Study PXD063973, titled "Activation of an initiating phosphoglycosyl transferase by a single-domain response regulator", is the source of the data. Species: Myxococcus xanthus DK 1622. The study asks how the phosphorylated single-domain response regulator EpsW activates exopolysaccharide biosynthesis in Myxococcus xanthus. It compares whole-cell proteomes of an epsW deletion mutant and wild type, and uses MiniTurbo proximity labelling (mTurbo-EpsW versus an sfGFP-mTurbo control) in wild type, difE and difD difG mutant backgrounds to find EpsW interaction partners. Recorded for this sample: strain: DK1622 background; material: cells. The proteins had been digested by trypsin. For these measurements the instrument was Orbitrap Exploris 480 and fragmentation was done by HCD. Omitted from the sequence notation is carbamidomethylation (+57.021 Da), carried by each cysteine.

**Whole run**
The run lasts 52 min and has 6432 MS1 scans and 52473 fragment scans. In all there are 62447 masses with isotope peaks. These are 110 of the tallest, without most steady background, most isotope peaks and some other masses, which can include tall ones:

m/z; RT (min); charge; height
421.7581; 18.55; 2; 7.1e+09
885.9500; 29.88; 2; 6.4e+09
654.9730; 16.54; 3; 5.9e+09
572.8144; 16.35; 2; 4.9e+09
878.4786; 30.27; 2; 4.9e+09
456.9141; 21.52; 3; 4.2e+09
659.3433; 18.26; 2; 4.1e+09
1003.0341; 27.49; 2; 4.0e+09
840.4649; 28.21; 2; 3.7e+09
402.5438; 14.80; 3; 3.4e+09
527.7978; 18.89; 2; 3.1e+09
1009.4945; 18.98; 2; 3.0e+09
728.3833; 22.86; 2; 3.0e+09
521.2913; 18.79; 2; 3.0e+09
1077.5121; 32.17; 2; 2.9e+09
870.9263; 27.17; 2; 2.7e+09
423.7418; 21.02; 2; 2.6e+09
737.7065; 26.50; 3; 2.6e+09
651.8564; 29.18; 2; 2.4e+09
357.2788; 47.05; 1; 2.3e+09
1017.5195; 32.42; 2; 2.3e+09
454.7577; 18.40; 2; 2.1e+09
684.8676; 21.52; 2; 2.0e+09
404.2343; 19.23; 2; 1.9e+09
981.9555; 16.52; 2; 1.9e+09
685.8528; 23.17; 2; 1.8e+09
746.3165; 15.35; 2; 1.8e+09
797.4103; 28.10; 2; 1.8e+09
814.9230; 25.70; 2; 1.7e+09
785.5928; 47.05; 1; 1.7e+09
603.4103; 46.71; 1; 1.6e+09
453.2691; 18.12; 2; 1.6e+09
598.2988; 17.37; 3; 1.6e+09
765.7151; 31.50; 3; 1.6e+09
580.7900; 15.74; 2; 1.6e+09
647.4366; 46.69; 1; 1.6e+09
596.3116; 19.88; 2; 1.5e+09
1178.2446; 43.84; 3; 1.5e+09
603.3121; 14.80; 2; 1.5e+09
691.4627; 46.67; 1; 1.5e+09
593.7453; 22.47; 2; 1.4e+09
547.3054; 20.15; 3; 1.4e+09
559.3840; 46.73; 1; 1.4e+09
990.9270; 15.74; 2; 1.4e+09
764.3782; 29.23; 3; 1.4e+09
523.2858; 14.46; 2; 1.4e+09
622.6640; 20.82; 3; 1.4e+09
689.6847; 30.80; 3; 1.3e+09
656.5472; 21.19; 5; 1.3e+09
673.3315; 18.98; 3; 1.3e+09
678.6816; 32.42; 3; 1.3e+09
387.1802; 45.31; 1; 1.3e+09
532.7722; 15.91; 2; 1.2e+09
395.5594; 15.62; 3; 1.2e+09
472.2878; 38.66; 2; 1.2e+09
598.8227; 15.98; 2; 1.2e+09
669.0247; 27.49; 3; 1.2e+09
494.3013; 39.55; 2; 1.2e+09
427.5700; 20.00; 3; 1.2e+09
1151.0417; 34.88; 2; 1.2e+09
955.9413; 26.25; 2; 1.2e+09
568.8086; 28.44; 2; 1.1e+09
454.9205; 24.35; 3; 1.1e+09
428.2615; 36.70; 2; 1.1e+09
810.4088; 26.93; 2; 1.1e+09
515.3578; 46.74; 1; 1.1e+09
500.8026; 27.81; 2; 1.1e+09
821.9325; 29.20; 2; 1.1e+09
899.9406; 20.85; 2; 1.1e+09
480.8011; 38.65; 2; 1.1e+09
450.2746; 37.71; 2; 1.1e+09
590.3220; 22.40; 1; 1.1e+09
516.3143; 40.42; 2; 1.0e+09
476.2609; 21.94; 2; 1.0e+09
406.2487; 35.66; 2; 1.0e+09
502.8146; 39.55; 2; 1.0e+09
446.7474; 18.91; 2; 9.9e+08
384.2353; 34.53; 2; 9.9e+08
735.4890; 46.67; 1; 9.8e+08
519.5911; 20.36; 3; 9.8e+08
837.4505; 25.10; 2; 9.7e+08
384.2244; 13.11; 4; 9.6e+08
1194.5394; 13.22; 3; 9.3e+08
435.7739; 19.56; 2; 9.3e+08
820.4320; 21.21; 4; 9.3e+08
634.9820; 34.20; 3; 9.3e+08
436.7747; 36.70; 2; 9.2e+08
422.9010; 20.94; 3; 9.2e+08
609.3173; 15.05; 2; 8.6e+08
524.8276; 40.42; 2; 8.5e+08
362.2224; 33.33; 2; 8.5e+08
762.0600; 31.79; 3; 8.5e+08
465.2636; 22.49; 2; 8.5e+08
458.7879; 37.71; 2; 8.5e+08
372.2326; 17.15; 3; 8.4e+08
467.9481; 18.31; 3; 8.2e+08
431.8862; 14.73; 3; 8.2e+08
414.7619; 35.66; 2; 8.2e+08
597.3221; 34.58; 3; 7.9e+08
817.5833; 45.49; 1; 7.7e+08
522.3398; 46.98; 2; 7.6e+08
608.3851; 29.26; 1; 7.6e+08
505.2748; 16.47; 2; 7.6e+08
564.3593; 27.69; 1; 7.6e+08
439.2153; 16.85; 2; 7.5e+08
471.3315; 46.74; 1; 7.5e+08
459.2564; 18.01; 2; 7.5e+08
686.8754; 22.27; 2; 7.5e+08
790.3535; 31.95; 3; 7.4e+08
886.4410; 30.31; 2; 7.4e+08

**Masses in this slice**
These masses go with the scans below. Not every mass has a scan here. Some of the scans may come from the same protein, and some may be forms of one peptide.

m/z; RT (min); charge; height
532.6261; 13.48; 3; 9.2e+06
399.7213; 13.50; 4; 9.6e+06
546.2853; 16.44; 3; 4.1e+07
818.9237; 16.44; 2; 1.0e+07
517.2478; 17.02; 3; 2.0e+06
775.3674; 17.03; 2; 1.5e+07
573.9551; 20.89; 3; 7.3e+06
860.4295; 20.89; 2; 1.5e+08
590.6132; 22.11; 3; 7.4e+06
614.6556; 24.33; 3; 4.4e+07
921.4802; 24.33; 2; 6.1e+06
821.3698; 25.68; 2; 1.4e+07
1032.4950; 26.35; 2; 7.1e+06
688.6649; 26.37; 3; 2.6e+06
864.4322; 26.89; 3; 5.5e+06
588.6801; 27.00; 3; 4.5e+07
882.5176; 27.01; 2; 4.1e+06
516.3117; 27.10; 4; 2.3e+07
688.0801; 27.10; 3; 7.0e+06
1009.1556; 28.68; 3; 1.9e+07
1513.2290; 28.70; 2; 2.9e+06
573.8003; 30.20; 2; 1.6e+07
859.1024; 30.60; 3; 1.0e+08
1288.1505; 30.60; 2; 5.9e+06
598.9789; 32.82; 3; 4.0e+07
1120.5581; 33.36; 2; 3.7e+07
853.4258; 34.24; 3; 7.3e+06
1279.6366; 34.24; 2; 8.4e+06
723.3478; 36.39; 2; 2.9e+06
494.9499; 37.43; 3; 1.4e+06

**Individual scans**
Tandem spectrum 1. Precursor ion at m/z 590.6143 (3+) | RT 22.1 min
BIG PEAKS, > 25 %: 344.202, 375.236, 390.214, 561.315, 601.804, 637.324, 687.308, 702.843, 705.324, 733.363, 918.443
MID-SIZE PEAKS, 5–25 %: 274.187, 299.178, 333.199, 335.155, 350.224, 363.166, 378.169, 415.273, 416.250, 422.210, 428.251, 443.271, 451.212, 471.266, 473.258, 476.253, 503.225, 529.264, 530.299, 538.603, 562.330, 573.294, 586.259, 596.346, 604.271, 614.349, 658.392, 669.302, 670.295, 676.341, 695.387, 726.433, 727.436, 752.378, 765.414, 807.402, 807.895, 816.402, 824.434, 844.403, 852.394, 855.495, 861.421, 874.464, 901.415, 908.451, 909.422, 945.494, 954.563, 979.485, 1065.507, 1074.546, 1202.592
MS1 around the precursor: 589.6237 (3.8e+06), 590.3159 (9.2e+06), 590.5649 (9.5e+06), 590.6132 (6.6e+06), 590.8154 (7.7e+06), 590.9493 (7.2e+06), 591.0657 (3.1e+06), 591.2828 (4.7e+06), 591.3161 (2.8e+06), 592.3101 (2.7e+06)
First choice: KQMDTTFGQGDWTVR
Probability correct: 99%
From: Class II aldolase/adducin domain protein (MXAN_6732, Q1CXM4)
Peak annotations: 274.187 y2, 375.236 y3, 422.210 y7-H2O 2+, 451.212 y8-NH3 2+, 503.225 b4, 561.315 y4, 586.259 b5-H2O, 604.271 b5, 676.341 y5, 687.308 b6-H2O, 705.324 b6, 733.363 y6, 844.403 y7-NH3, 852.394 b7, 861.421 y7, 901.415 y8-NH3, 909.422 b8, 918.443 y8, 1065.507 y9
Probably co-isolated: LKVGDTIQVMAGAEASEKNPATK, 4+, precursor 590.31. Ions: 416.250 y4, 614.349 b6, 658.392 y6, 727.436 b7, 855.495 b8, 874.464 y8, 945.494 y9, 954.563 b9, 1074.546 y10

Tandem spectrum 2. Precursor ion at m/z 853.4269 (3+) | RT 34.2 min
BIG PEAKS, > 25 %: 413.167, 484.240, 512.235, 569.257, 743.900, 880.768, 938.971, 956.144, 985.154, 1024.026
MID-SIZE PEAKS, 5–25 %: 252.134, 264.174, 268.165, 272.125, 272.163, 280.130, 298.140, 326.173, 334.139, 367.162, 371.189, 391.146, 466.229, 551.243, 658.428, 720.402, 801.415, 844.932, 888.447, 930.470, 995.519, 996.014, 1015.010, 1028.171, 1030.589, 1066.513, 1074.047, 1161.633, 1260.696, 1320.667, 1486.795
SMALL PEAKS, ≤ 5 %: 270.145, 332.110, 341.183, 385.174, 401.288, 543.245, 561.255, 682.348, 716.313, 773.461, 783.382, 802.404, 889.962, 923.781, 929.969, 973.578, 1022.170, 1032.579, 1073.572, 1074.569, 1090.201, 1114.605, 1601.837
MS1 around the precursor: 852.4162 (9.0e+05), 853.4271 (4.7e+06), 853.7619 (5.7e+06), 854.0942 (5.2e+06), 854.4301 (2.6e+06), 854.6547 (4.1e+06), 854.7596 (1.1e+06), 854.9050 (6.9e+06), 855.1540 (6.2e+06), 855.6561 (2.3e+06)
First choice: (-17.03)-QSVDVGITSSDPEVMGSLDKELIR
Probability correct: 99%
From: FHA domain/TonB domain protein (MXAN_4867, Q1D2U8)
Peak annotations: 270.145 a3, 272.125 internal-DVG, 272.163 internal-GIT, 280.130 b3-H2O, 298.140 b3, 326.173 internal-PEV, 385.174 a4, 391.146 internal-TSSD, 401.288 y3, 413.167 b4, 484.240 a5, 512.235 b5, 551.243 b6-H2O, 569.257 b6, 658.428 y5, 682.348 b7, 743.900 y13 2+, 773.461 y6, 783.382 b8, 801.415 y14 2+, 844.932 y15 2+, 888.447 y16 2+, 929.969 y17-H2O 2+, 930.470 y17-NH3 2+, 938.971 y17 2+, 973.578 y8, 995.519 y18 2+, 996.014 y18 2+ 13C, 1015.010 y19-H2O 2+, 1024.026 y19 2+, 1030.589 y9, 1073.572 y20 2+, 1161.633 y10, 1260.696 y11, 1486.795 y13, 1601.837 y14

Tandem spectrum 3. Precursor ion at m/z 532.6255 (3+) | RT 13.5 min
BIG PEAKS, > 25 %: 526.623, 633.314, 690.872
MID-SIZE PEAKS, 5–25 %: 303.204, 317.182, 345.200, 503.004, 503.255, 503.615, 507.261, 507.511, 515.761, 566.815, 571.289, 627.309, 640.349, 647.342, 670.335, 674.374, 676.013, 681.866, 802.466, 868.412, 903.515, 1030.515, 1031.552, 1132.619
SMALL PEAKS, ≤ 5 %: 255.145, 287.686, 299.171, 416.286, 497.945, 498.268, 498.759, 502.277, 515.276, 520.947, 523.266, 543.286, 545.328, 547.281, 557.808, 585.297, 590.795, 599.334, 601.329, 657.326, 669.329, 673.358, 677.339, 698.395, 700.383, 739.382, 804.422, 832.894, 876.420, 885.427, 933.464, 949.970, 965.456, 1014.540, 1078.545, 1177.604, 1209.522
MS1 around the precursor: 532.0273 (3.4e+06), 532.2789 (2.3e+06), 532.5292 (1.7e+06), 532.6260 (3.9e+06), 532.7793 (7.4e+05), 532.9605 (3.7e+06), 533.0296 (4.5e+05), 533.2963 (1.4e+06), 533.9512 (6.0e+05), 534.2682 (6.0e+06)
First choice: SKTFTQTKEELVGK
Probability correct: 99%
From: Class II aldolase/adducin domain protein (MXAN_6732, Q1CXM4)
Peak annotations: 299.171 b3-H2O, 303.204 y3, 317.182 b3, 416.286 y4, 503.615 y13 3+, 526.623 p-H2O 3+, 545.328 y5, 547.281 b5-H2O, 557.808 y10-H2O 2+, 566.815 y10 2+, 590.795 b10 2+, 640.349 y11 2+, 647.342 b11 2+, 674.374 y6, 681.866 y12-H2O 2+, 690.872 y12 2+, 802.466 y7, 903.515 y8, 1014.540 y9-NH3, 1132.619 y10

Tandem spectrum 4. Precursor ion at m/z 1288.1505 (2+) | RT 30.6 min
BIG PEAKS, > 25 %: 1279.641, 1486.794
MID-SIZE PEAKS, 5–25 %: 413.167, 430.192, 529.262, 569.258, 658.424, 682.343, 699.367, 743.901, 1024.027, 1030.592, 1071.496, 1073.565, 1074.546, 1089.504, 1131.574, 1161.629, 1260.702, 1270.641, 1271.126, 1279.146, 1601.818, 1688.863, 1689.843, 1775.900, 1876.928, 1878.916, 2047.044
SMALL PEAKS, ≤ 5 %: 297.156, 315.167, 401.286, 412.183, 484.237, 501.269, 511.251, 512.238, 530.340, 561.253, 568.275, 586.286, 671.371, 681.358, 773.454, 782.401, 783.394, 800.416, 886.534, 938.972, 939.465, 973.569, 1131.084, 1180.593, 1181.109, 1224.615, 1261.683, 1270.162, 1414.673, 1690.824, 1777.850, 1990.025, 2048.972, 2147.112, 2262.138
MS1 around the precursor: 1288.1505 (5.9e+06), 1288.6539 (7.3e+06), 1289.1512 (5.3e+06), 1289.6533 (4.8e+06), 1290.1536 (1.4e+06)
Against scan 2, the neutral mass is about 17.03 Da heavier. The peaks in common include scan 2's y10, y11, y13, y13 2+, y14, y17 2+, y19 2+ and y20 2+. Moved by the same mass: scan 2's b3 to 315.167, b4 to 430.192, b5 to 529.262, b6 to 586.286, b7 to 699.367.
First choice: QSVDVGITSSDPEVMGSLDKELIR
Probability correct: 99%
From: FHA domain/TonB domain protein (MXAN_4867, Q1D2U8)
Peak annotations: 297.156 b3-H2O, 315.167 b3, 401.286 y3, 412.183 b4-H2O, 413.167 b4-NH3, 430.192 b4, 501.269 a5, 511.251 b5-H2O, 512.238 b5-NH3, 529.262 b5, 568.275 b6-H2O, 569.258 b6-NH3, 586.286 b6, 658.424 y5, 671.371 a7, 681.358 b7-H2O, 682.343 b7-NH3, 699.367 b7, 743.901 y13 2+, 773.454 y6, 782.401 b8-H2O, 783.394 b8-NH3, 800.416 b8, 886.534 y7, 938.972 y17 2+, 973.569 y8, 1024.027 y19 2+, 1030.592 y9, 1071.496 b11-H2O, 1073.565 y20 2+, 1089.504 b11, 1131.084 y21 2+, 1161.629 y10, 1180.593 y22 2+, 1260.702 y11, 1279.146 p-H2O 2+, 1279.641 p-NH3 2+, 1414.673 b14, 1486.794 y13, 1601.818 y14, 1688.863 y15, 1775.900 y16, 1876.928 y17, 1990.025 y18, 2047.044 y19

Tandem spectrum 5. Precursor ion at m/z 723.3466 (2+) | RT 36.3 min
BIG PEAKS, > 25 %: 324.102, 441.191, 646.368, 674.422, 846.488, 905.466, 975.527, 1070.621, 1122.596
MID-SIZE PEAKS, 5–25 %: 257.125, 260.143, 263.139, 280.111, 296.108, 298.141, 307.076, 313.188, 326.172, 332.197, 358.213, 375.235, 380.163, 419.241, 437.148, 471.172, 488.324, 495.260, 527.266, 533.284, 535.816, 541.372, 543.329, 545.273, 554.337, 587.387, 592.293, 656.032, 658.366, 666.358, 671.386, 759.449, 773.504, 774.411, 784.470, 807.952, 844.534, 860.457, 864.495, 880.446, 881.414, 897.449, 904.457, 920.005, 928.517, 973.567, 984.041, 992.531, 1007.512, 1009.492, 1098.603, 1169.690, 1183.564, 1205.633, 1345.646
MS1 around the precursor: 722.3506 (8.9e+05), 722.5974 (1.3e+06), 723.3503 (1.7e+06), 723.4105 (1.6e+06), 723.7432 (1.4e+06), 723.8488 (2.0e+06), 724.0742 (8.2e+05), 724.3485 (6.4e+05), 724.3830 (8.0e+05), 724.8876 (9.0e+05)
First choice: YCFESLLNRFP
Probability correct: 99%
From: FHA domain/TonB domain protein (MXAN_4867, Q1D2U8)
Peak annotations: 263.139 y2, 296.108 a2, 324.102 b2, 419.241 y3, 437.148 internal-CFE, 471.172 b3, 533.284 y4, 646.368 y5, 759.449 y6, 846.488 y7, 975.527 y8, 1122.596 y9, 1183.564 b9

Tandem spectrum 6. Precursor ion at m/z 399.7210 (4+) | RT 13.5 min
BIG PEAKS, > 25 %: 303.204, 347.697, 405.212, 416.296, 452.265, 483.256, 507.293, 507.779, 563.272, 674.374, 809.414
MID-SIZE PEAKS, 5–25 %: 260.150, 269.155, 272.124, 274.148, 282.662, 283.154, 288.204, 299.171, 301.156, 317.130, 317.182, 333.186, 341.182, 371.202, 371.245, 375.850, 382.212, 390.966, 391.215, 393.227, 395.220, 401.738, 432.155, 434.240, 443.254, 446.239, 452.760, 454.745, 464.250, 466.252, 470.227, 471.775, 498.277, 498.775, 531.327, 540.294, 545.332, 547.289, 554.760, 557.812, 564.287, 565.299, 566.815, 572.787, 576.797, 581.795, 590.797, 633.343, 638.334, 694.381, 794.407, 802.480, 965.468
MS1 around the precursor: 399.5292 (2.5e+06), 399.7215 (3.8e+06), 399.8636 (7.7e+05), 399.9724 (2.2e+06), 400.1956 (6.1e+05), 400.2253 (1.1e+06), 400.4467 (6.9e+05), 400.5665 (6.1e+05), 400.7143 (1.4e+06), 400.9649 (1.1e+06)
Same neutral mass as scan 3, in a different charge state and at about the same time. Recurring here: that scan's b3, b10 2+, y3, y5, y6 and y10 2+.
First choice: SKTFTQTKEELVGK
Probability correct: 99%
From: Class II aldolase/adducin domain protein (MXAN_6732, Q1CXM4)
Peak annotations: 274.148 b5-H2O 2+, 283.154 b5 2+, 299.171 b3-H2O, 303.204 y3, 317.182 b3, 393.227 y7-NH3 2+, 395.220 p-H2O 4+, 401.738 y7 2+, 443.254 y8-H2O 2+, 446.239 b4-H2O, 452.265 y8 2+, 464.250 b4, 507.779 y9-NH3 2+, 545.332 y5, 547.289 b5-H2O, 557.812 y10-H2O 2+, 565.299 b5, 566.815 y10 2+, 581.795 b10-H2O 2+, 590.797 b10 2+, 638.334 b11-H2O 2+, 674.374 y6, 794.407 b7

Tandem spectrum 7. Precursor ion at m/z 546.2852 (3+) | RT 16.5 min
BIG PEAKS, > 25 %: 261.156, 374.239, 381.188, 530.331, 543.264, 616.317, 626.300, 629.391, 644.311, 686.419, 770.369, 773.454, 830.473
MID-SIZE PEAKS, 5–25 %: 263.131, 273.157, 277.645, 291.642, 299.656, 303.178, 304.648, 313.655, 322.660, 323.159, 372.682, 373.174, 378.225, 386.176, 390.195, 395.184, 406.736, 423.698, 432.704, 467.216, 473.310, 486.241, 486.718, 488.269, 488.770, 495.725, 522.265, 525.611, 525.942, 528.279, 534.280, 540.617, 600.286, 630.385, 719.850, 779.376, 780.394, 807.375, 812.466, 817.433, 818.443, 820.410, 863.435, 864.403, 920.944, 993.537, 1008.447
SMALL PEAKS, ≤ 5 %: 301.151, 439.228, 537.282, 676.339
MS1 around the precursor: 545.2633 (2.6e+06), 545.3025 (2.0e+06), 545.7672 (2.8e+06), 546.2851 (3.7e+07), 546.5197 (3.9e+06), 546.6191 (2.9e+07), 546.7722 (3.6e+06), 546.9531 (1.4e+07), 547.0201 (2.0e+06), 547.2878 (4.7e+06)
First choice: GRGGGTGTYGSGVGVLGGK
Probability correct: 99%
From: FHA domain/TonB domain protein (MXAN_4867, Q1D2U8)
Peak annotations: 261.156 y3, 263.131 b7-H2O 2+, 301.151 internal-GSGV, 313.655 b8-H2O 2+, 322.660 b8 2+, 374.239 y4, 378.225 y9-H2O 2+, 395.184 b9-H2O 2+, 406.736 y10-H2O 2+, 423.698 b10-H2O 2+, 432.704 b10 2+, 467.216 b11-H2O 2+, 473.310 y5, 486.241 b6, 488.269 y11-H2O 2+, 488.770 y11-H2O 2+ 13C, 495.725 b12-H2O 2+, 530.331 y6, 540.617 p-NH3 3+, 543.264 b7, 616.317 a8, 626.300 b8-H2O, 629.391 y7, 644.311 b8, 686.419 y8, 773.454 y9, 779.376 a9, 807.375 b9, 812.466 y10-H2O, 830.473 y10, 864.403 b10, 993.537 y11, 1008.447 b12

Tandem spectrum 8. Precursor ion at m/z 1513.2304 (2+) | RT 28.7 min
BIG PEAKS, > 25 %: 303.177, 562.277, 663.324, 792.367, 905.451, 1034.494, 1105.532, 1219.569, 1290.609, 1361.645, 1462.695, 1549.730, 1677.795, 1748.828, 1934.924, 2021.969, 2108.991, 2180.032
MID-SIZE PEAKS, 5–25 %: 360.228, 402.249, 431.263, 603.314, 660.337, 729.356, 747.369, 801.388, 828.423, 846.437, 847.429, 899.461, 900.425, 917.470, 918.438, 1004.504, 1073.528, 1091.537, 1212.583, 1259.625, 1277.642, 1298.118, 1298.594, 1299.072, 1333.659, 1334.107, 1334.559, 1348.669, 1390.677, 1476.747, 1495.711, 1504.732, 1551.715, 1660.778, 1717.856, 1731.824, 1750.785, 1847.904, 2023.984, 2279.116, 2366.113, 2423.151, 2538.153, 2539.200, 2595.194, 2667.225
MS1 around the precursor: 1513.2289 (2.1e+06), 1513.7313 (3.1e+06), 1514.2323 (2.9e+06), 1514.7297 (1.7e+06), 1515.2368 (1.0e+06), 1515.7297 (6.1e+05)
First choice: FVIAGN(+0.98)GSVASSSVAQSTAANAELETCVAGR
Probability correct: 98%
From: FHA domain/TonB domain protein (MXAN_4867, Q1D2U8)
Peak annotations: 303.177 y3, 360.228 b3, 402.249 y4, 431.263 b4, 562.277 y5, 603.314 b6, 660.337 b7, 663.324 y6, 729.356 b8-H2O, 747.369 b8, 792.367 y7, 828.423 b9-H2O, 846.437 b9, 899.461 b10-H2O, 905.451 y8, 917.470 b10, 1004.504 b11, 1034.494 y9, 1073.528 b12-H2O, 1091.537 b12, 1105.532 y10, 1219.569 y11, 1259.625 b14-H2O, 1277.642 b14, 1290.609 y12, 1298.118 y27 2+, 1348.669 b15, 1361.645 y13, 1462.695 y14, 1476.747 b16, 1504.732 p-NH3 2+, 1549.730 y15, 1660.778 y16-NH3, 1677.795 y16, 1717.856 b19-H2O, 1748.828 y17, 1847.904 y18, 1934.924 y19, 2021.969 y20, 2108.991 y21, 2180.032 y22, 2279.116 y23, 2366.113 y24, 2423.151 y25, 2538.153 y26, 2595.194 y27

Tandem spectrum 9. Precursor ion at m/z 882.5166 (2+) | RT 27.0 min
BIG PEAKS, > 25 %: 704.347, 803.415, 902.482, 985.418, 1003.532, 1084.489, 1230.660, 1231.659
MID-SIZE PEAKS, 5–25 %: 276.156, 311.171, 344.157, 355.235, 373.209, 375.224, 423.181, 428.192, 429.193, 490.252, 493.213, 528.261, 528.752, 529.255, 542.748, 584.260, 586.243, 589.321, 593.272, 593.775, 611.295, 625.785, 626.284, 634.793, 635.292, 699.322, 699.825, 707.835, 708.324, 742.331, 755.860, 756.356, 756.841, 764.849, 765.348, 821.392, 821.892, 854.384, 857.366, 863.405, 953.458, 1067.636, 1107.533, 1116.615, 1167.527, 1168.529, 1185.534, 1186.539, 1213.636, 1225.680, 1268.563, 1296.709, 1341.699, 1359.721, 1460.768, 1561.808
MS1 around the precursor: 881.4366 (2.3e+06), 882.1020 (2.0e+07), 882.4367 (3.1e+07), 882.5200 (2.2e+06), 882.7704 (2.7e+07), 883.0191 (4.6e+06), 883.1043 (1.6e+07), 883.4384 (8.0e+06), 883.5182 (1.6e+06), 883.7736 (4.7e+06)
First choice: LQLLASAAGDIKPIPEK
Probability correct: 90%
From: Class II aldolase/adducin domain protein (MXAN_6732, Q1CXM4)
Peak annotations: 276.156 y2, 355.235 b3, 373.209 y3, 1225.680 y12, 1296.709 y13
Probably co-isolated: MPGHYGVDQVTTQNLTVVDVDVEK, 3+, precursor 882.10. Ions: 375.224 y3, 423.181 b4, 490.252 y4, 586.243 b5, 589.321 y5, 704.347 y6, 742.331 b7, 803.415 y7, 857.366 b8, 902.482 y8, 985.418 b9, 1003.532 y9, 1084.489 b10, 1116.615 y10, 1185.534 b11, 1230.660 y11

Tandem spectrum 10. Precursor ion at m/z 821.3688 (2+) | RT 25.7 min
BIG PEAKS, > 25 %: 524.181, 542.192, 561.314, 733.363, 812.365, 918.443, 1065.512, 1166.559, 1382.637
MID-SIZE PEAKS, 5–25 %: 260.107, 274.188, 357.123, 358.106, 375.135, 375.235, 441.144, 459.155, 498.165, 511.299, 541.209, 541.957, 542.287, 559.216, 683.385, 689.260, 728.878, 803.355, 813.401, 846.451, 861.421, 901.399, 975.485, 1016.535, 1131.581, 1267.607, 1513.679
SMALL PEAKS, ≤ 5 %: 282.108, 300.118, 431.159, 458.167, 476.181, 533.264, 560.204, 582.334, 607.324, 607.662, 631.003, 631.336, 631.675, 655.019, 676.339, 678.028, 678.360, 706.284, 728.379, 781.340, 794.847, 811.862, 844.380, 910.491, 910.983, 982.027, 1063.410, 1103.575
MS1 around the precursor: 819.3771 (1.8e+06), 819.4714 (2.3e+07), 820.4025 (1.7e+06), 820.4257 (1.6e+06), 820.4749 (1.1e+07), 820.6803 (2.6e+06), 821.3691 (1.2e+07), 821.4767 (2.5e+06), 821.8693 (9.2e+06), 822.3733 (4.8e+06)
Against scan 1, the neutral mass is about 128.10 Da lighter. Recurring here: that scan's y2, y3, y4, y5, y6, y7, y8 and y9. Shifted by that mass: that scan's b4 to 375.135 (b3 here), b5 to 476.181 (b4 here).
First choice: QMDTTFGQGDWTVR
Probability correct: 99%
From: Class II aldolase/adducin domain protein (MXAN_6732, Q1CXM4)
Peak annotations: 260.107 b2, 274.188 y2, 357.123 b3-H2O, 358.106 b3-NH3, 375.135 b3, 375.235 y3, 458.167 b4-H2O, 459.155 b4-NH3, 476.181 b4, 533.264 y9 2+, 559.216 b5-H2O, 560.204 b5-NH3, 561.314 y4, 676.339 y5, 706.284 b6-H2O, 733.363 y6, 812.365 p-H2O 2+, 861.421 y7, 918.443 y8, 1063.410 b10-H2O, 1065.512 y9, 1166.559 y10, 1267.607 y11, 1382.637 y12, 1513.679 y13
Probably co-isolated: RGQGPETTIVHHAAPAPVAASVGVEYTAPAAPR, 4+, precursor 820.43. Ions: 511.299 y5, 582.334 y6, 683.385 y7, 846.451 y8, 975.485 y9, 1131.581 y11

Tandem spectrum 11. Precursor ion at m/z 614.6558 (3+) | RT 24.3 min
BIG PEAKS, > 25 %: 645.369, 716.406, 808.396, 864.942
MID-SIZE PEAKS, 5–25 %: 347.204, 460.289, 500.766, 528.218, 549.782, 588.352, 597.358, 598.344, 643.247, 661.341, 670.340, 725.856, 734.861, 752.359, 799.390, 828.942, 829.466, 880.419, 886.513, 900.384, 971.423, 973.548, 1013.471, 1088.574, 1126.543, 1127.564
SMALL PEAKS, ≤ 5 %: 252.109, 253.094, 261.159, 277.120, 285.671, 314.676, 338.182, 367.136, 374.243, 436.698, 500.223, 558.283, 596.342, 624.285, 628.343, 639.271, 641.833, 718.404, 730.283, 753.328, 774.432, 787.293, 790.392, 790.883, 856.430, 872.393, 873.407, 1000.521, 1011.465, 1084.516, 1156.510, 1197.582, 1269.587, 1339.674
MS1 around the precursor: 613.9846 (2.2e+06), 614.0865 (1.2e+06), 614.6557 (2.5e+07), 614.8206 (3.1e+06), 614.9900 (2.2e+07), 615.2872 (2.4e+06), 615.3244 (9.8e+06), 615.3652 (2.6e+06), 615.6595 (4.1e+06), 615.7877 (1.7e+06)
First choice: ILFEGGHDSGLAGQITAR
Probability correct: 99%
From: Class II aldolase/adducin domain protein (MXAN_6732, Q1CXM4)
Peak annotations: 252.109 internal-GGH, 253.094 internal-HD, 261.159 internal-LF, 277.120 internal-FE, 285.671 y5-H2O 2+, 314.676 y6-NH3 2+, 347.204 y3, 367.136 internal-GGHD, 374.243 b3, 460.289 y4, 588.352 y5, 628.343 y6-NH3, 641.833 y13 2+, 645.369 y6, 661.341 y14-H2O 2+, 670.340 y14 2+, 716.406 y7, 725.856 y15-H2O 2+, 734.861 y15 2+, 790.392 b16-NH3 2+, 799.390 y16-H2O 2+, 808.396 y16 2+, 856.430 y17-NH3 2+, 864.942 y17 2+, 886.513 y9, 973.548 y10, 1013.471 b10, 1088.574 y11, 1197.582 b12, 1339.674 y14

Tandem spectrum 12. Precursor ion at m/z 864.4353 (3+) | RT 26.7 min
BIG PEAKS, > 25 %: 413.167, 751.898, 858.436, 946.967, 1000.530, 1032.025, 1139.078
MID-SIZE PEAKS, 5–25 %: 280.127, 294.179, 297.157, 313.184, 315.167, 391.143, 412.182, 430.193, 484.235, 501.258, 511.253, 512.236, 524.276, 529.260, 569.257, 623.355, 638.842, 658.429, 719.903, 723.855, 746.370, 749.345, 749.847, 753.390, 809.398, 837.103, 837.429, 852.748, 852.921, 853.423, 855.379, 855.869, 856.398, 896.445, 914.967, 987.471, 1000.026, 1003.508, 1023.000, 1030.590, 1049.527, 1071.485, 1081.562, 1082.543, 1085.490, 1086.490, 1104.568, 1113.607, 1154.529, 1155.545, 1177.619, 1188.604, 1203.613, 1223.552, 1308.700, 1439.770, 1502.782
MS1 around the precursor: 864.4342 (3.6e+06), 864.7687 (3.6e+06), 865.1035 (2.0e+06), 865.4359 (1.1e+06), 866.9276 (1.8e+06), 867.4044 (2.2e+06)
Relative to scan 4, the neutral mass is about 16.00 Da heavier. Shared peaks include scan 4's b3, b4, b5, y5 and y9. Moved by the same mass, divided by the ion's charge: that scan's y10 to 1177.619, y13 to 1502.782, y13 2+ to 751.898, y17 2+ to 946.967, y19 2+ to 1032.025.
First choice: QSVDVGITSSDPEVM(+15.99)GSLDKELIR
Probability correct: 99%
From: FHA domain/TonB domain protein (MXAN_4867, Q1D2U8)
Peak annotations: 297.157 b3-H2O, 315.167 b3, 391.143 internal-TSSD, 412.182 b4-H2O, 413.167 b4-NH3, 430.193 b4, 511.253 b5-H2O, 512.236 b5-NH3, 529.260 b5, 569.257 b6-NH3, 638.842 y11 2+, 658.429 y5, 719.903 y13-CH4SO 2+, 751.898 y13 2+, 809.398 y14 2+, 852.921 y15 2+, 853.423 y15 2+ 13C, 858.436 p-H2O 3+, 896.445 y16 2+, 914.967 y17-CH4SO 2+, 946.967 y17 2+, 1000.026 y19-CH4SO 2+, 1000.530 y19-CH4SO 2+ 13C, 1003.508 y18 2+, 1023.000 y19-H2O 2+, 1030.590 y9, 1032.025 y19 2+, 1071.485 b11-H2O, 1081.562 y20 2+, 1139.078 y21 2+, 1177.619 y10, 1188.604 y22 2+, 1502.782 y13

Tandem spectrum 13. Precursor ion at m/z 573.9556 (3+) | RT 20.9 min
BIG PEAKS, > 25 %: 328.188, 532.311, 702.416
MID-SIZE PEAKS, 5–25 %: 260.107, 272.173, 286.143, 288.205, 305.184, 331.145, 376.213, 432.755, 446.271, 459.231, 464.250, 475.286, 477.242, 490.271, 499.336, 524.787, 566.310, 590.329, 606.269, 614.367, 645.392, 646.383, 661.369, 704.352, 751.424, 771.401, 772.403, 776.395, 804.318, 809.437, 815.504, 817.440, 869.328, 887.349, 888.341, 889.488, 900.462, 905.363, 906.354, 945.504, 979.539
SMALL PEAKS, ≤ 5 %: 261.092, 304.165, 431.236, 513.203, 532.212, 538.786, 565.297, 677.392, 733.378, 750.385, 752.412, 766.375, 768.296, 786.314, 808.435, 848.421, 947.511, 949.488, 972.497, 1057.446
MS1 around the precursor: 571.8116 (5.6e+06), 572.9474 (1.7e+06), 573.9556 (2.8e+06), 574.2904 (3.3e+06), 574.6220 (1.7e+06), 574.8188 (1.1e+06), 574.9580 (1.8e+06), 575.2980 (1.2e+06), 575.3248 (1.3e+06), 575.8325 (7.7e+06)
First choice: GTSGGGGGTGDTIGIGGIGTK
Probability correct: 90%
From: FHA domain/TonB domain protein (MXAN_4867, Q1D2U8)
Peak annotations: 305.184 y3, 475.286 y5, 513.203 b8-H2O, 532.311 y6, 645.392 y7, 702.416 y8, 772.403 y19-H2O 2+, 786.314 b11-H2O, 804.318 b11, 815.504 y9, 887.349 b12-H2O, 905.363 b12, 1057.446 b14-H2O
Probably co-isolated: VCLDALSASGR, 2+, precursor 574.79. Ions: 260.107 b2, 477.242 y5, 590.329 y6, 661.369 y7, 776.395 y8

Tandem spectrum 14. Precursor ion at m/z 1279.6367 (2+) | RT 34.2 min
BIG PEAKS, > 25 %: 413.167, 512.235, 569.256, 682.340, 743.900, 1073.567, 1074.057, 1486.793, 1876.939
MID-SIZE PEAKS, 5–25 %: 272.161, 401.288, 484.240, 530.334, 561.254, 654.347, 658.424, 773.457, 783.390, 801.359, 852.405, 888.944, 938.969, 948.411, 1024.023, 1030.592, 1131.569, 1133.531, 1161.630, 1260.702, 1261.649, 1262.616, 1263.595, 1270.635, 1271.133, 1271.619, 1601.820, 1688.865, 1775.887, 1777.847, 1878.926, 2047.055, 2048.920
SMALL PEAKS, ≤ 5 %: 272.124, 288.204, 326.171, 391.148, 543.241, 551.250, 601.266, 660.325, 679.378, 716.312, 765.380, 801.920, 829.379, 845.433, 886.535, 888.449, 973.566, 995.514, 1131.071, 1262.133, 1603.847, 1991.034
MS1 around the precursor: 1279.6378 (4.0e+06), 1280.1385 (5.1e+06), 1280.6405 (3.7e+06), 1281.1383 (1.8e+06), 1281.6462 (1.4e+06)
Same neutral mass as scan 2, at another charge and at about the same time. The peaks in common include scan 2's y13, y13 2+, y14, y16 2+, y17 2+, y18 2+, y19 2+ and y20 2+.
First choice: (-17.03)-QSVDVGITSSDPEVMGSLDKELIR
Probability correct: 99%
From: FHA domain/TonB domain protein (MXAN_4867, Q1D2U8)
Peak annotations: 272.124 internal-DVG, 272.161 internal-GIT, 288.204 y2, 326.171 internal-PEV, 391.148 internal-TSSD, 401.288 y3, 413.167 b4, 484.240 a5, 512.235 b5, 530.334 y4, 551.250 b6-H2O, 569.256 b6, 601.266 internal-PEVMGS, 654.347 a7, 658.424 y5, 682.340 b7, 743.900 y13 2+, 765.380 b8-H2O, 773.457 y6, 783.390 b8, 852.405 b9-H2O, 886.535 y7, 888.449 y16 2+, 888.944 y16 2+ 13C, 938.969 y17 2+, 973.566 y8, 995.514 y18 2+, 1024.023 y19 2+, 1030.592 y9, 1073.567 y20 2+, 1131.071 y21 2+, 1131.569 y21 2+ 13C, 1161.630 y10, 1260.702 y11, 1270.635 p-H2O 2+, 1271.133 p-NH3 2+, 1486.793 y13, 1601.820 y14, 1688.865 y15, 1775.887 y16, 1876.939 y17, 2047.055 y19

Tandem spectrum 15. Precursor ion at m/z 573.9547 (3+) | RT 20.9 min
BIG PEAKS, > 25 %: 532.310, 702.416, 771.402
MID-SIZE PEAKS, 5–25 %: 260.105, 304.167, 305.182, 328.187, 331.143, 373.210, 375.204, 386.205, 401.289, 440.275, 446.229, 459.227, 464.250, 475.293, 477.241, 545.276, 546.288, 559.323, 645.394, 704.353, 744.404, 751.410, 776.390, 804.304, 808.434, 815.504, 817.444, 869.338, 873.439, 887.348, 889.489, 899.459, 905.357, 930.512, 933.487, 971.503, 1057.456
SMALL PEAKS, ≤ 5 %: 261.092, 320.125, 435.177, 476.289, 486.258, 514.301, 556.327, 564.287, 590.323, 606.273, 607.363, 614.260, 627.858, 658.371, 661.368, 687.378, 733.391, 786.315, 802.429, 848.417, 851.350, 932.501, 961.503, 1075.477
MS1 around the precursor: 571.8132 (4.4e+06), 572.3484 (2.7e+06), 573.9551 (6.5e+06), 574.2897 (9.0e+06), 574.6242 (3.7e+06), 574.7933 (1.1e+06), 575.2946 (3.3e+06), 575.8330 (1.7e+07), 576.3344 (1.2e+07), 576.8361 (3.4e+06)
Same precursor as scan 13 and at about the same time. The peaks in common include that scan's b11, b12, y3, y5, y6, y7, y8 and y9.
First choice: GTSGGGGGTGDTIGIGGIGTK
Probability correct: 90%
From: FHA domain/TonB domain protein (MXAN_4867, Q1D2U8)
Peak annotations: 305.182 y3, 475.293 y5, 514.301 y6-H2O, 532.310 y6, 614.260 b9-H2O, 645.394 y7, 702.416 y8, 786.315 b11-H2O, 804.304 b11, 815.504 y9, 887.348 b12-H2O, 905.357 b12, 1057.456 b14-H2O, 1075.477 b14
Probably co-isolated: VCLDALSASGR, 2+, precursor 574.79. Ions: 260.105 b2, 477.241 y5, 590.323 y6, 661.368 y7, 776.390 y8

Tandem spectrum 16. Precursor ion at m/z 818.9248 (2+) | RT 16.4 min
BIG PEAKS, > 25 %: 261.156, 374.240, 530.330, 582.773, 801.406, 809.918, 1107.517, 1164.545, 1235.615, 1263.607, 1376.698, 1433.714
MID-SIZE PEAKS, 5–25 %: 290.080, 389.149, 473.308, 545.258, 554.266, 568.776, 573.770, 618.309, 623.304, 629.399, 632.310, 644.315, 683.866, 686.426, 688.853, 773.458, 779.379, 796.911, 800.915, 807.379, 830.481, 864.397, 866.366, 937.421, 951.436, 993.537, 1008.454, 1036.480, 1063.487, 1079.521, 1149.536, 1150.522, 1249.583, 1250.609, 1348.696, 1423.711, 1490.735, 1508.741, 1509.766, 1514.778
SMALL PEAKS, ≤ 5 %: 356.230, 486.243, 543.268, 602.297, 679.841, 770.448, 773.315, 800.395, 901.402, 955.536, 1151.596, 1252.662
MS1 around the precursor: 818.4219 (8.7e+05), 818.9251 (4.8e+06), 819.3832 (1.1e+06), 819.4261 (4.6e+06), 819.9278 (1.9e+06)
The same neutral mass as scan 7, at another charge and at about the same time. Recurring here: scan 7's y4, y5, y6, y7, y8, y9, y10 and y11.
First choice: GRGGGTGTYGSGVGVLGGK
Probability correct: 99%
From: FHA domain/TonB domain protein (MXAN_4867, Q1D2U8)
Peak annotations: 261.156 y3, 356.230 y4-H2O, 374.240 y4, 473.308 y5, 486.243 b6, 530.330 y6, 543.268 b7, 545.258 b13-H2O 2+, 554.266 b13 2+, 573.770 b14-H2O 2+, 582.773 b14 2+, 618.309 y14-NH3 2+, 623.304 b15-H2O 2+, 629.399 y7, 632.310 b15 2+, 644.315 b8, 679.841 b16-H2O 2+, 686.426 y8, 688.853 b16 2+, 773.458 y9, 779.379 a9, 807.379 b9, 809.918 p-H2O 2+, 830.481 y10, 864.397 b10, 951.436 b11, 993.537 y11, 1008.454 b12, 1079.521 a13, 1107.517 b13, 1151.596 y13, 1164.545 b14, 1235.615 y14-NH3, 1252.662 y14, 1263.607 b15, 1348.696 y16-H2O, 1376.698 b16, 1423.711 y17, 1433.714 b17, 1490.735 b18

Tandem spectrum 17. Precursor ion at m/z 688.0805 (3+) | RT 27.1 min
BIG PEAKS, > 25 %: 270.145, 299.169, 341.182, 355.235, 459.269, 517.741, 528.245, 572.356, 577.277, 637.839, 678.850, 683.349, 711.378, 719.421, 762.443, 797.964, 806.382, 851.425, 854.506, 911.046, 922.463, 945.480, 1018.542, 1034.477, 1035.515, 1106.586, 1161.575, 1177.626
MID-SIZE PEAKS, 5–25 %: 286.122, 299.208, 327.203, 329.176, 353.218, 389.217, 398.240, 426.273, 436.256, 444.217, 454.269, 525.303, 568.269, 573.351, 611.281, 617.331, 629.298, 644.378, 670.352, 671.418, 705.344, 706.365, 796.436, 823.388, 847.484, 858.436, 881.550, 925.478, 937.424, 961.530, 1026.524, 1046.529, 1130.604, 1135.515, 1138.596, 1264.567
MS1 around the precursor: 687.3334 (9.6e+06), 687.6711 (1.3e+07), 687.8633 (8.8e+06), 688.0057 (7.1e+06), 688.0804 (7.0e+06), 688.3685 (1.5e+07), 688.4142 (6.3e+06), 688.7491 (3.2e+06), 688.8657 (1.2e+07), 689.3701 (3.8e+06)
First choice: LQLLASAAGDIKPIPEKLGK
Probability correct: 90%
From: Class II aldolase/adducin domain protein (MXAN_6732, Q1CXM4)
Peak annotations: 299.208 y3-H2O, 327.203 y6-H2O 2+, 355.235 b3, 671.418 y6, 762.443 y15 2+, 797.964 y16 2+, 854.506 y17 2+, 881.550 y8, 911.046 y18 2+
Probably co-isolated: TPAALAYAEVVDR, 2+, precursor 688.36. Ions: 270.145 b3, 341.182 b4, 389.217 y3, 454.269 b5, 525.303 b6, 617.331 y5, 851.425 y7, 922.463 y8, 1106.586 y10, 1177.626 y11

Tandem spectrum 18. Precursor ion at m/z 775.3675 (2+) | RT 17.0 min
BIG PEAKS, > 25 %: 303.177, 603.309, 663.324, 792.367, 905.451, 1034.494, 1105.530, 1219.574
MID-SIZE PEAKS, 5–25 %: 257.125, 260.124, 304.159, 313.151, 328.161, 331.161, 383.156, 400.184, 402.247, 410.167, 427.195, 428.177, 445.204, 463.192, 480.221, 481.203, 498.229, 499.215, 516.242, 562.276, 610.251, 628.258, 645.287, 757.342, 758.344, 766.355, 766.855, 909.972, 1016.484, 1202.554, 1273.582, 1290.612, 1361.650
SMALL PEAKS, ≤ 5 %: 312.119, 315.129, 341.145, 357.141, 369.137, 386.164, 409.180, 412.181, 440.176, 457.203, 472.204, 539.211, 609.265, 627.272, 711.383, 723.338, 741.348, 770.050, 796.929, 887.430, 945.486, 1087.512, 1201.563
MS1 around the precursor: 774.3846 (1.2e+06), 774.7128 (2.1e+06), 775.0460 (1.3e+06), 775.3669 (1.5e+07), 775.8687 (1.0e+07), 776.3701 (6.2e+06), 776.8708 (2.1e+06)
Against scan 8, the neutral mass is about 1475.73 Da lighter. Recurring here: scan 8's y6, y7, y8, y9, y10, y11, y12 and y13.
First choice: STAANAELETCVAGR
Probability correct: 99%
From: FHA domain/TonB domain protein (MXAN_4867, Q1D2U8)
Peak annotations: 257.125 internal-AAN, 260.124 b3, 303.177 y3, 313.151 b4-H2O, 315.129 internal-NAE, 328.161 internal-AANA, 331.161 b4, 386.164 internal-ANAE, 402.247 y4, 427.195 b5-H2O, 428.177 b5-NH3, 445.204 b5, 498.229 b6-H2O, 499.215 b6-NH3, 516.242 b6, 562.276 y5, 627.272 b7-H2O, 628.258 b7-NH3, 645.287 b7, 663.324 y6, 723.338 y14-NH3 2+, 741.348 b8-NH3, 766.355 p-H2O 2+, 766.855 p-NH3 2+, 792.367 y7, 905.451 y8, 1016.484 y9-H2O, 1034.494 y9, 1087.512 y10-H2O, 1105.530 y10, 1201.563 y11-H2O, 1202.554 y11-NH3, 1219.574 y11, 1273.582 y12-NH3, 1290.612 y12, 1361.650 y13

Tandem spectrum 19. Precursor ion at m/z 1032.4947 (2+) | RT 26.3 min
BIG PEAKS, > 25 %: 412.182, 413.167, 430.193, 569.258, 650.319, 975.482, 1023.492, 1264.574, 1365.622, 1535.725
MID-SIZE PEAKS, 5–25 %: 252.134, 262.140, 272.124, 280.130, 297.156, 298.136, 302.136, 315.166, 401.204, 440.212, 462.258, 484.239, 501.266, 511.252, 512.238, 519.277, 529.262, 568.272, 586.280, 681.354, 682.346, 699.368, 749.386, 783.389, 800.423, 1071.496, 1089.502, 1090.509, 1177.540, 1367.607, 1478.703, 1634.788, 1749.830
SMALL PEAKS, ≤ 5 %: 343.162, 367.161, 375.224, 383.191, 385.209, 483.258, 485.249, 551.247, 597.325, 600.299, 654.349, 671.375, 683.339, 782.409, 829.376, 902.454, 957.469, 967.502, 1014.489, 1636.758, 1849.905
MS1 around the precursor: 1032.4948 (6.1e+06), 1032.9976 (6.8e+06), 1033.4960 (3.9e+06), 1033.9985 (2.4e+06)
Relative to scan 4, the neutral mass is about 511.31 Da lighter. The peaks in common include that scan's b3, b4, b5, b6, b7, b8 and b11. Shifted by that mass: scan 4's y6 to 262.140 (y2 here), y7 to 375.224 (y3 here), y8 to 462.258 (y4 here), y9 to 519.277 (y5 here), y10 to 650.319 (y6 here).
First choice: QSVDVGITSSDPEVMGSLDK
Probability correct: 99%
From: FHA domain/TonB domain protein (MXAN_4867, Q1D2U8)
Peak annotations: 262.140 y2, 272.124 internal-DVG, 297.156 b3-H2O, 298.136 b3-NH3, 302.136 internal-SVD, 315.166 b3, 375.224 y3, 385.209 internal-DVGI, 401.204 internal-SVDV, 412.182 b4-H2O, 413.167 b4-NH3, 430.193 b4, 462.258 y4, 501.266 y5-H2O, 511.252 b5-H2O, 512.238 b5-NH3, 519.277 y5, 529.262 b5, 568.272 b6-H2O, 569.258 b6-NH3, 586.280 b6, 650.319 y6, 671.375 a7, 681.354 b7-H2O, 682.346 b7-NH3, 699.368 b7, 749.386 y7, 782.409 b8-H2O, 783.389 b8-NH3, 800.423 b8, 975.482 y9, 1023.492 p-H2O 2+, 1071.496 b11-H2O, 1089.502 b11, 1090.509 y10, 1177.540 y11, 1264.574 y12, 1365.622 y13, 1478.703 y14, 1535.725 y15, 1634.788 y16, 1749.830 y17

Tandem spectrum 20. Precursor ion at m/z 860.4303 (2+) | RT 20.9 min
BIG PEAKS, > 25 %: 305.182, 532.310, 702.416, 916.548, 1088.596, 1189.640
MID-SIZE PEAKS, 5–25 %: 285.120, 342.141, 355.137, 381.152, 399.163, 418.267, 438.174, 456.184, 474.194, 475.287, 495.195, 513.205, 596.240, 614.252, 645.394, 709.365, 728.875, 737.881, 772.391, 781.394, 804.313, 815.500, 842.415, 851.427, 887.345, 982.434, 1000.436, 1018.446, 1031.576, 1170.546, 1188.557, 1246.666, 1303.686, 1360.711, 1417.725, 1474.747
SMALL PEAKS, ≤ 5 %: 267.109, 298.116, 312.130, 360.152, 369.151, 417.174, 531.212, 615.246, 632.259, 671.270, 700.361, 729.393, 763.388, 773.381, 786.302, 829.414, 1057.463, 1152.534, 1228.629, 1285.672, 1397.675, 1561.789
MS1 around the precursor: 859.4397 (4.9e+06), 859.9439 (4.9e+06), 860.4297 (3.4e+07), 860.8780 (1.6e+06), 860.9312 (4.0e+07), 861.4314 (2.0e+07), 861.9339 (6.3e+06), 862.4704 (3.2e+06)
The same neutral mass as scan 13, at another charge and at about the same time. Recurring here: scan 13's b11, y3, y5, y6, y7, y8 and y9.
First choice: GTSGGGGGTGDTIGIGGIGTK
Probability correct: 99%
From: FHA domain/TonB domain protein (MXAN_4867, Q1D2U8)
Peak annotations: 285.120 b4-H2O, 305.182 y3, 342.141 b5-H2O, 360.152 b5, 399.163 b6-H2O, 417.174 b6, 418.267 y4, 456.184 b7-H2O, 474.194 b7, 475.287 y5, 513.205 b8-H2O, 531.212 b8, 532.310 y6, 614.252 b9-H2O, 632.259 b9, 645.394 y7, 671.270 b10-H2O, 700.361 y17-H2O 2+, 702.416 y8, 709.365 y17 2+, 728.875 y18-H2O 2+, 737.881 y18 2+, 772.391 y19-H2O 2+, 781.394 y19 2+, 786.302 b11-H2O, 804.313 b11, 815.500 y9, 851.427 p-H2O 2+, 887.345 b12-H2O, 916.548 y10, 1000.436 b13-H2O, 1018.446 b13, 1031.576 y11, 1057.463 b14-H2O, 1088.596 y12, 1170.546 b15-H2O, 1188.557 b15, 1189.640 y13, 1246.666 y14, 1285.672 y15-H2O, 1303.686 y15, 1360.711 y16, 1397.675 b18-H2O, 1417.725 y17, 1474.747 y18, 1561.789 y19

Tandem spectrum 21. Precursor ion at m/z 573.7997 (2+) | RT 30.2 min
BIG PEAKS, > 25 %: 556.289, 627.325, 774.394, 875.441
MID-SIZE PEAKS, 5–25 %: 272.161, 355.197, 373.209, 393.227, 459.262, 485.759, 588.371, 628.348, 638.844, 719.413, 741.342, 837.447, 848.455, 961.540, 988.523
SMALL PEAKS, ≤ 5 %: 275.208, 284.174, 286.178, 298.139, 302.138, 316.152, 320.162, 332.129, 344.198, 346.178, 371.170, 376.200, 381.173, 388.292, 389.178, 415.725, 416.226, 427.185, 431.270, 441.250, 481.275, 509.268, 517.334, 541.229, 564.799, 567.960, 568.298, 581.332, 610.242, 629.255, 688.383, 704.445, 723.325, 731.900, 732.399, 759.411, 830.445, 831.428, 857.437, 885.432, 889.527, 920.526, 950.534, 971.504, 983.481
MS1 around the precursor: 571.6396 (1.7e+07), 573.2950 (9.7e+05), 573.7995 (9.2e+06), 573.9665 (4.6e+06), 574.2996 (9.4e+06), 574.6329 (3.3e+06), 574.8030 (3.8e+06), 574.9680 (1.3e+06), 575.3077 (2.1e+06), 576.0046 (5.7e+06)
First choice: SAITFAYFAR
Probability correct: 99%
From: Class II aldolase/adducin domain protein (MXAN_6732, Q1CXM4)
Peak annotations: 272.161 b3, 286.178 internal-AIT, 320.162 internal-TFA, 355.197 b4-H2O, 373.209 b4, 376.200 y3-NH3, 393.227 y3, 485.759 y8-H2O 2+, 556.289 y4, 564.799 p-H2O 2+, 627.325 y5, 774.394 y6, 857.437 y7-H2O, 875.441 y7, 971.504 y8-NH3, 988.523 y8

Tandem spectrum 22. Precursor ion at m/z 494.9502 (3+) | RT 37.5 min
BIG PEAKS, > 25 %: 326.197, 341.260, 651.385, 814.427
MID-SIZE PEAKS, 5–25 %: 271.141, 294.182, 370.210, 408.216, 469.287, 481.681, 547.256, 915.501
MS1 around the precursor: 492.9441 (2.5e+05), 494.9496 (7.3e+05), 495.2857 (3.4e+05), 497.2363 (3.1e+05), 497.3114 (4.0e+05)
First choice: GGGVVVVTYPFIFK
Probability correct: 90%
From: FHA domain/TonB domain protein (MXAN_4867, Q1D2U8)
Peak annotations: 271.141 b4, 294.182 y2, 326.197 y5 2+, 370.210 b5, 651.385 y5, 915.501 y7

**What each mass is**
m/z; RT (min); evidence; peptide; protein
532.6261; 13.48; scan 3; SKTFTQTKEELVGK; Class II aldolase/adducin domain protein (Q1CXM4)
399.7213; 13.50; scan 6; SKTFTQTKEELVGK; Class II aldolase/adducin domain protein (Q1CXM4)
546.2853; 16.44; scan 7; GRGGGTGTYGSGVGVLGGK; FHA domain/TonB domain protein (Q1D2U8)
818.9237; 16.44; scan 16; GRGGGTGTYGSGVGVLGGK; FHA domain/TonB domain protein (Q1D2U8)
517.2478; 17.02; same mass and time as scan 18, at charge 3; STAANAELETCVAGR; FHA domain/TonB domain protein (Q1D2U8)
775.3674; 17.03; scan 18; STAANAELETCVAGR; FHA domain/TonB domain protein (Q1D2U8)
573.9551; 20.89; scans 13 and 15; GTSGGGGGTGDTIGIGGIGTK; FHA domain/TonB domain protein (Q1D2U8)
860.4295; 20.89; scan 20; GTSGGGGGTGDTIGIGGIGTK; FHA domain/TonB domain protein (Q1D2U8)
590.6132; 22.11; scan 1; KQMDTTFGQGDWTVR; Class II aldolase/adducin domain protein (Q1CXM4)
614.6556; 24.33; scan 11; ILFEGGHDSGLAGQITAR; Class II aldolase/adducin domain protein (Q1CXM4)
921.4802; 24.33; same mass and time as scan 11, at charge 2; ILFEGGHDSGLAGQITAR; Class II aldolase/adducin domain protein (Q1CXM4)
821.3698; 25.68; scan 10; QMDTTFGQGDWTVR; Class II aldolase/adducin domain protein (Q1CXM4)
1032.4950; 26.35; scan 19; QSVDVGITSSDPEVMGSLDK; FHA domain/TonB domain protein (Q1D2U8)
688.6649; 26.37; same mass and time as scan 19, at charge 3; QSVDVGITSSDPEVMGSLDK; FHA domain/TonB domain protein (Q1D2U8)
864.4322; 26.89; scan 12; QSVDVGITSSDPEVM(+15.99)GSLDKELIR; FHA domain/TonB domain protein (Q1D2U8)
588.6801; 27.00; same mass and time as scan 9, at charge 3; LQLLASAAGDIKPIPEK; Class II aldolase/adducin domain protein (Q1CXM4)
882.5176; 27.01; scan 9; LQLLASAAGDIKPIPEK; Class II aldolase/adducin domain protein (Q1CXM4)
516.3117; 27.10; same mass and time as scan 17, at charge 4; LQLLASAAGDIKPIPEKLGK; Class II aldolase/adducin domain protein (Q1CXM4)
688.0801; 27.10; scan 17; LQLLASAAGDIKPIPEKLGK; Class II aldolase/adducin domain protein (Q1CXM4)
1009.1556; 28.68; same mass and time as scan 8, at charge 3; FVIAGN(+0.98)GSVASSSVAQSTAANAELETCVAGR; FHA domain/TonB domain protein (Q1D2U8)
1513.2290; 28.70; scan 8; FVIAGN(+0.98)GSVASSSVAQSTAANAELETCVAGR; FHA domain/TonB domain protein (Q1D2U8)
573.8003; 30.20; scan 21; SAITFAYFAR; Class II aldolase/adducin domain protein (Q1CXM4)
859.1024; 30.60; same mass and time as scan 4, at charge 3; QSVDVGITSSDPEVMGSLDKELIR; FHA domain/TonB domain protein (Q1D2U8)
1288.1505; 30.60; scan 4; QSVDVGITSSDPEVMGSLDKELIR; FHA domain/TonB domain protein (Q1D2U8)
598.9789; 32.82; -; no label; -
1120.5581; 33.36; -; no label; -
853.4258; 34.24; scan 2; (-17.03)-QSVDVGITSSDPEVMGSLDKELIR; FHA domain/TonB domain protein (Q1D2U8)
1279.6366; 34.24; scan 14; (-17.03)-QSVDVGITSSDPEVMGSLDKELIR; FHA domain/TonB domain protein (Q1D2U8)
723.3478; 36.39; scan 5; YCFESLLNRFP; FHA domain/TonB domain protein (Q1D2U8)
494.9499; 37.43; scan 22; GGGVVVVTYPFIFK; FHA domain/TonB domain protein (Q1D2U8)

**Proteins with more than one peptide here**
- Scans 1, 3, 6, 9, 10, 11, 17 and 21: 7 peptides of Class II aldolase/adducin domain protein (MXAN_6732, Q1CXM4). These scans cover residues 2-15, 18-32, 41-58, 209-228 and 240-249 of its 260 residues.
- Scans 2, 4, 5, 7, 8, 12, 13, 14, 15, 16, 18, 19, 20 and 22: 8 peptides of FHA domain/TonB domain protein (MXAN_4867, Q1D2U8). These scans cover residues 487-550, 562-572, 582-612 and 623-636 of its 640 residues.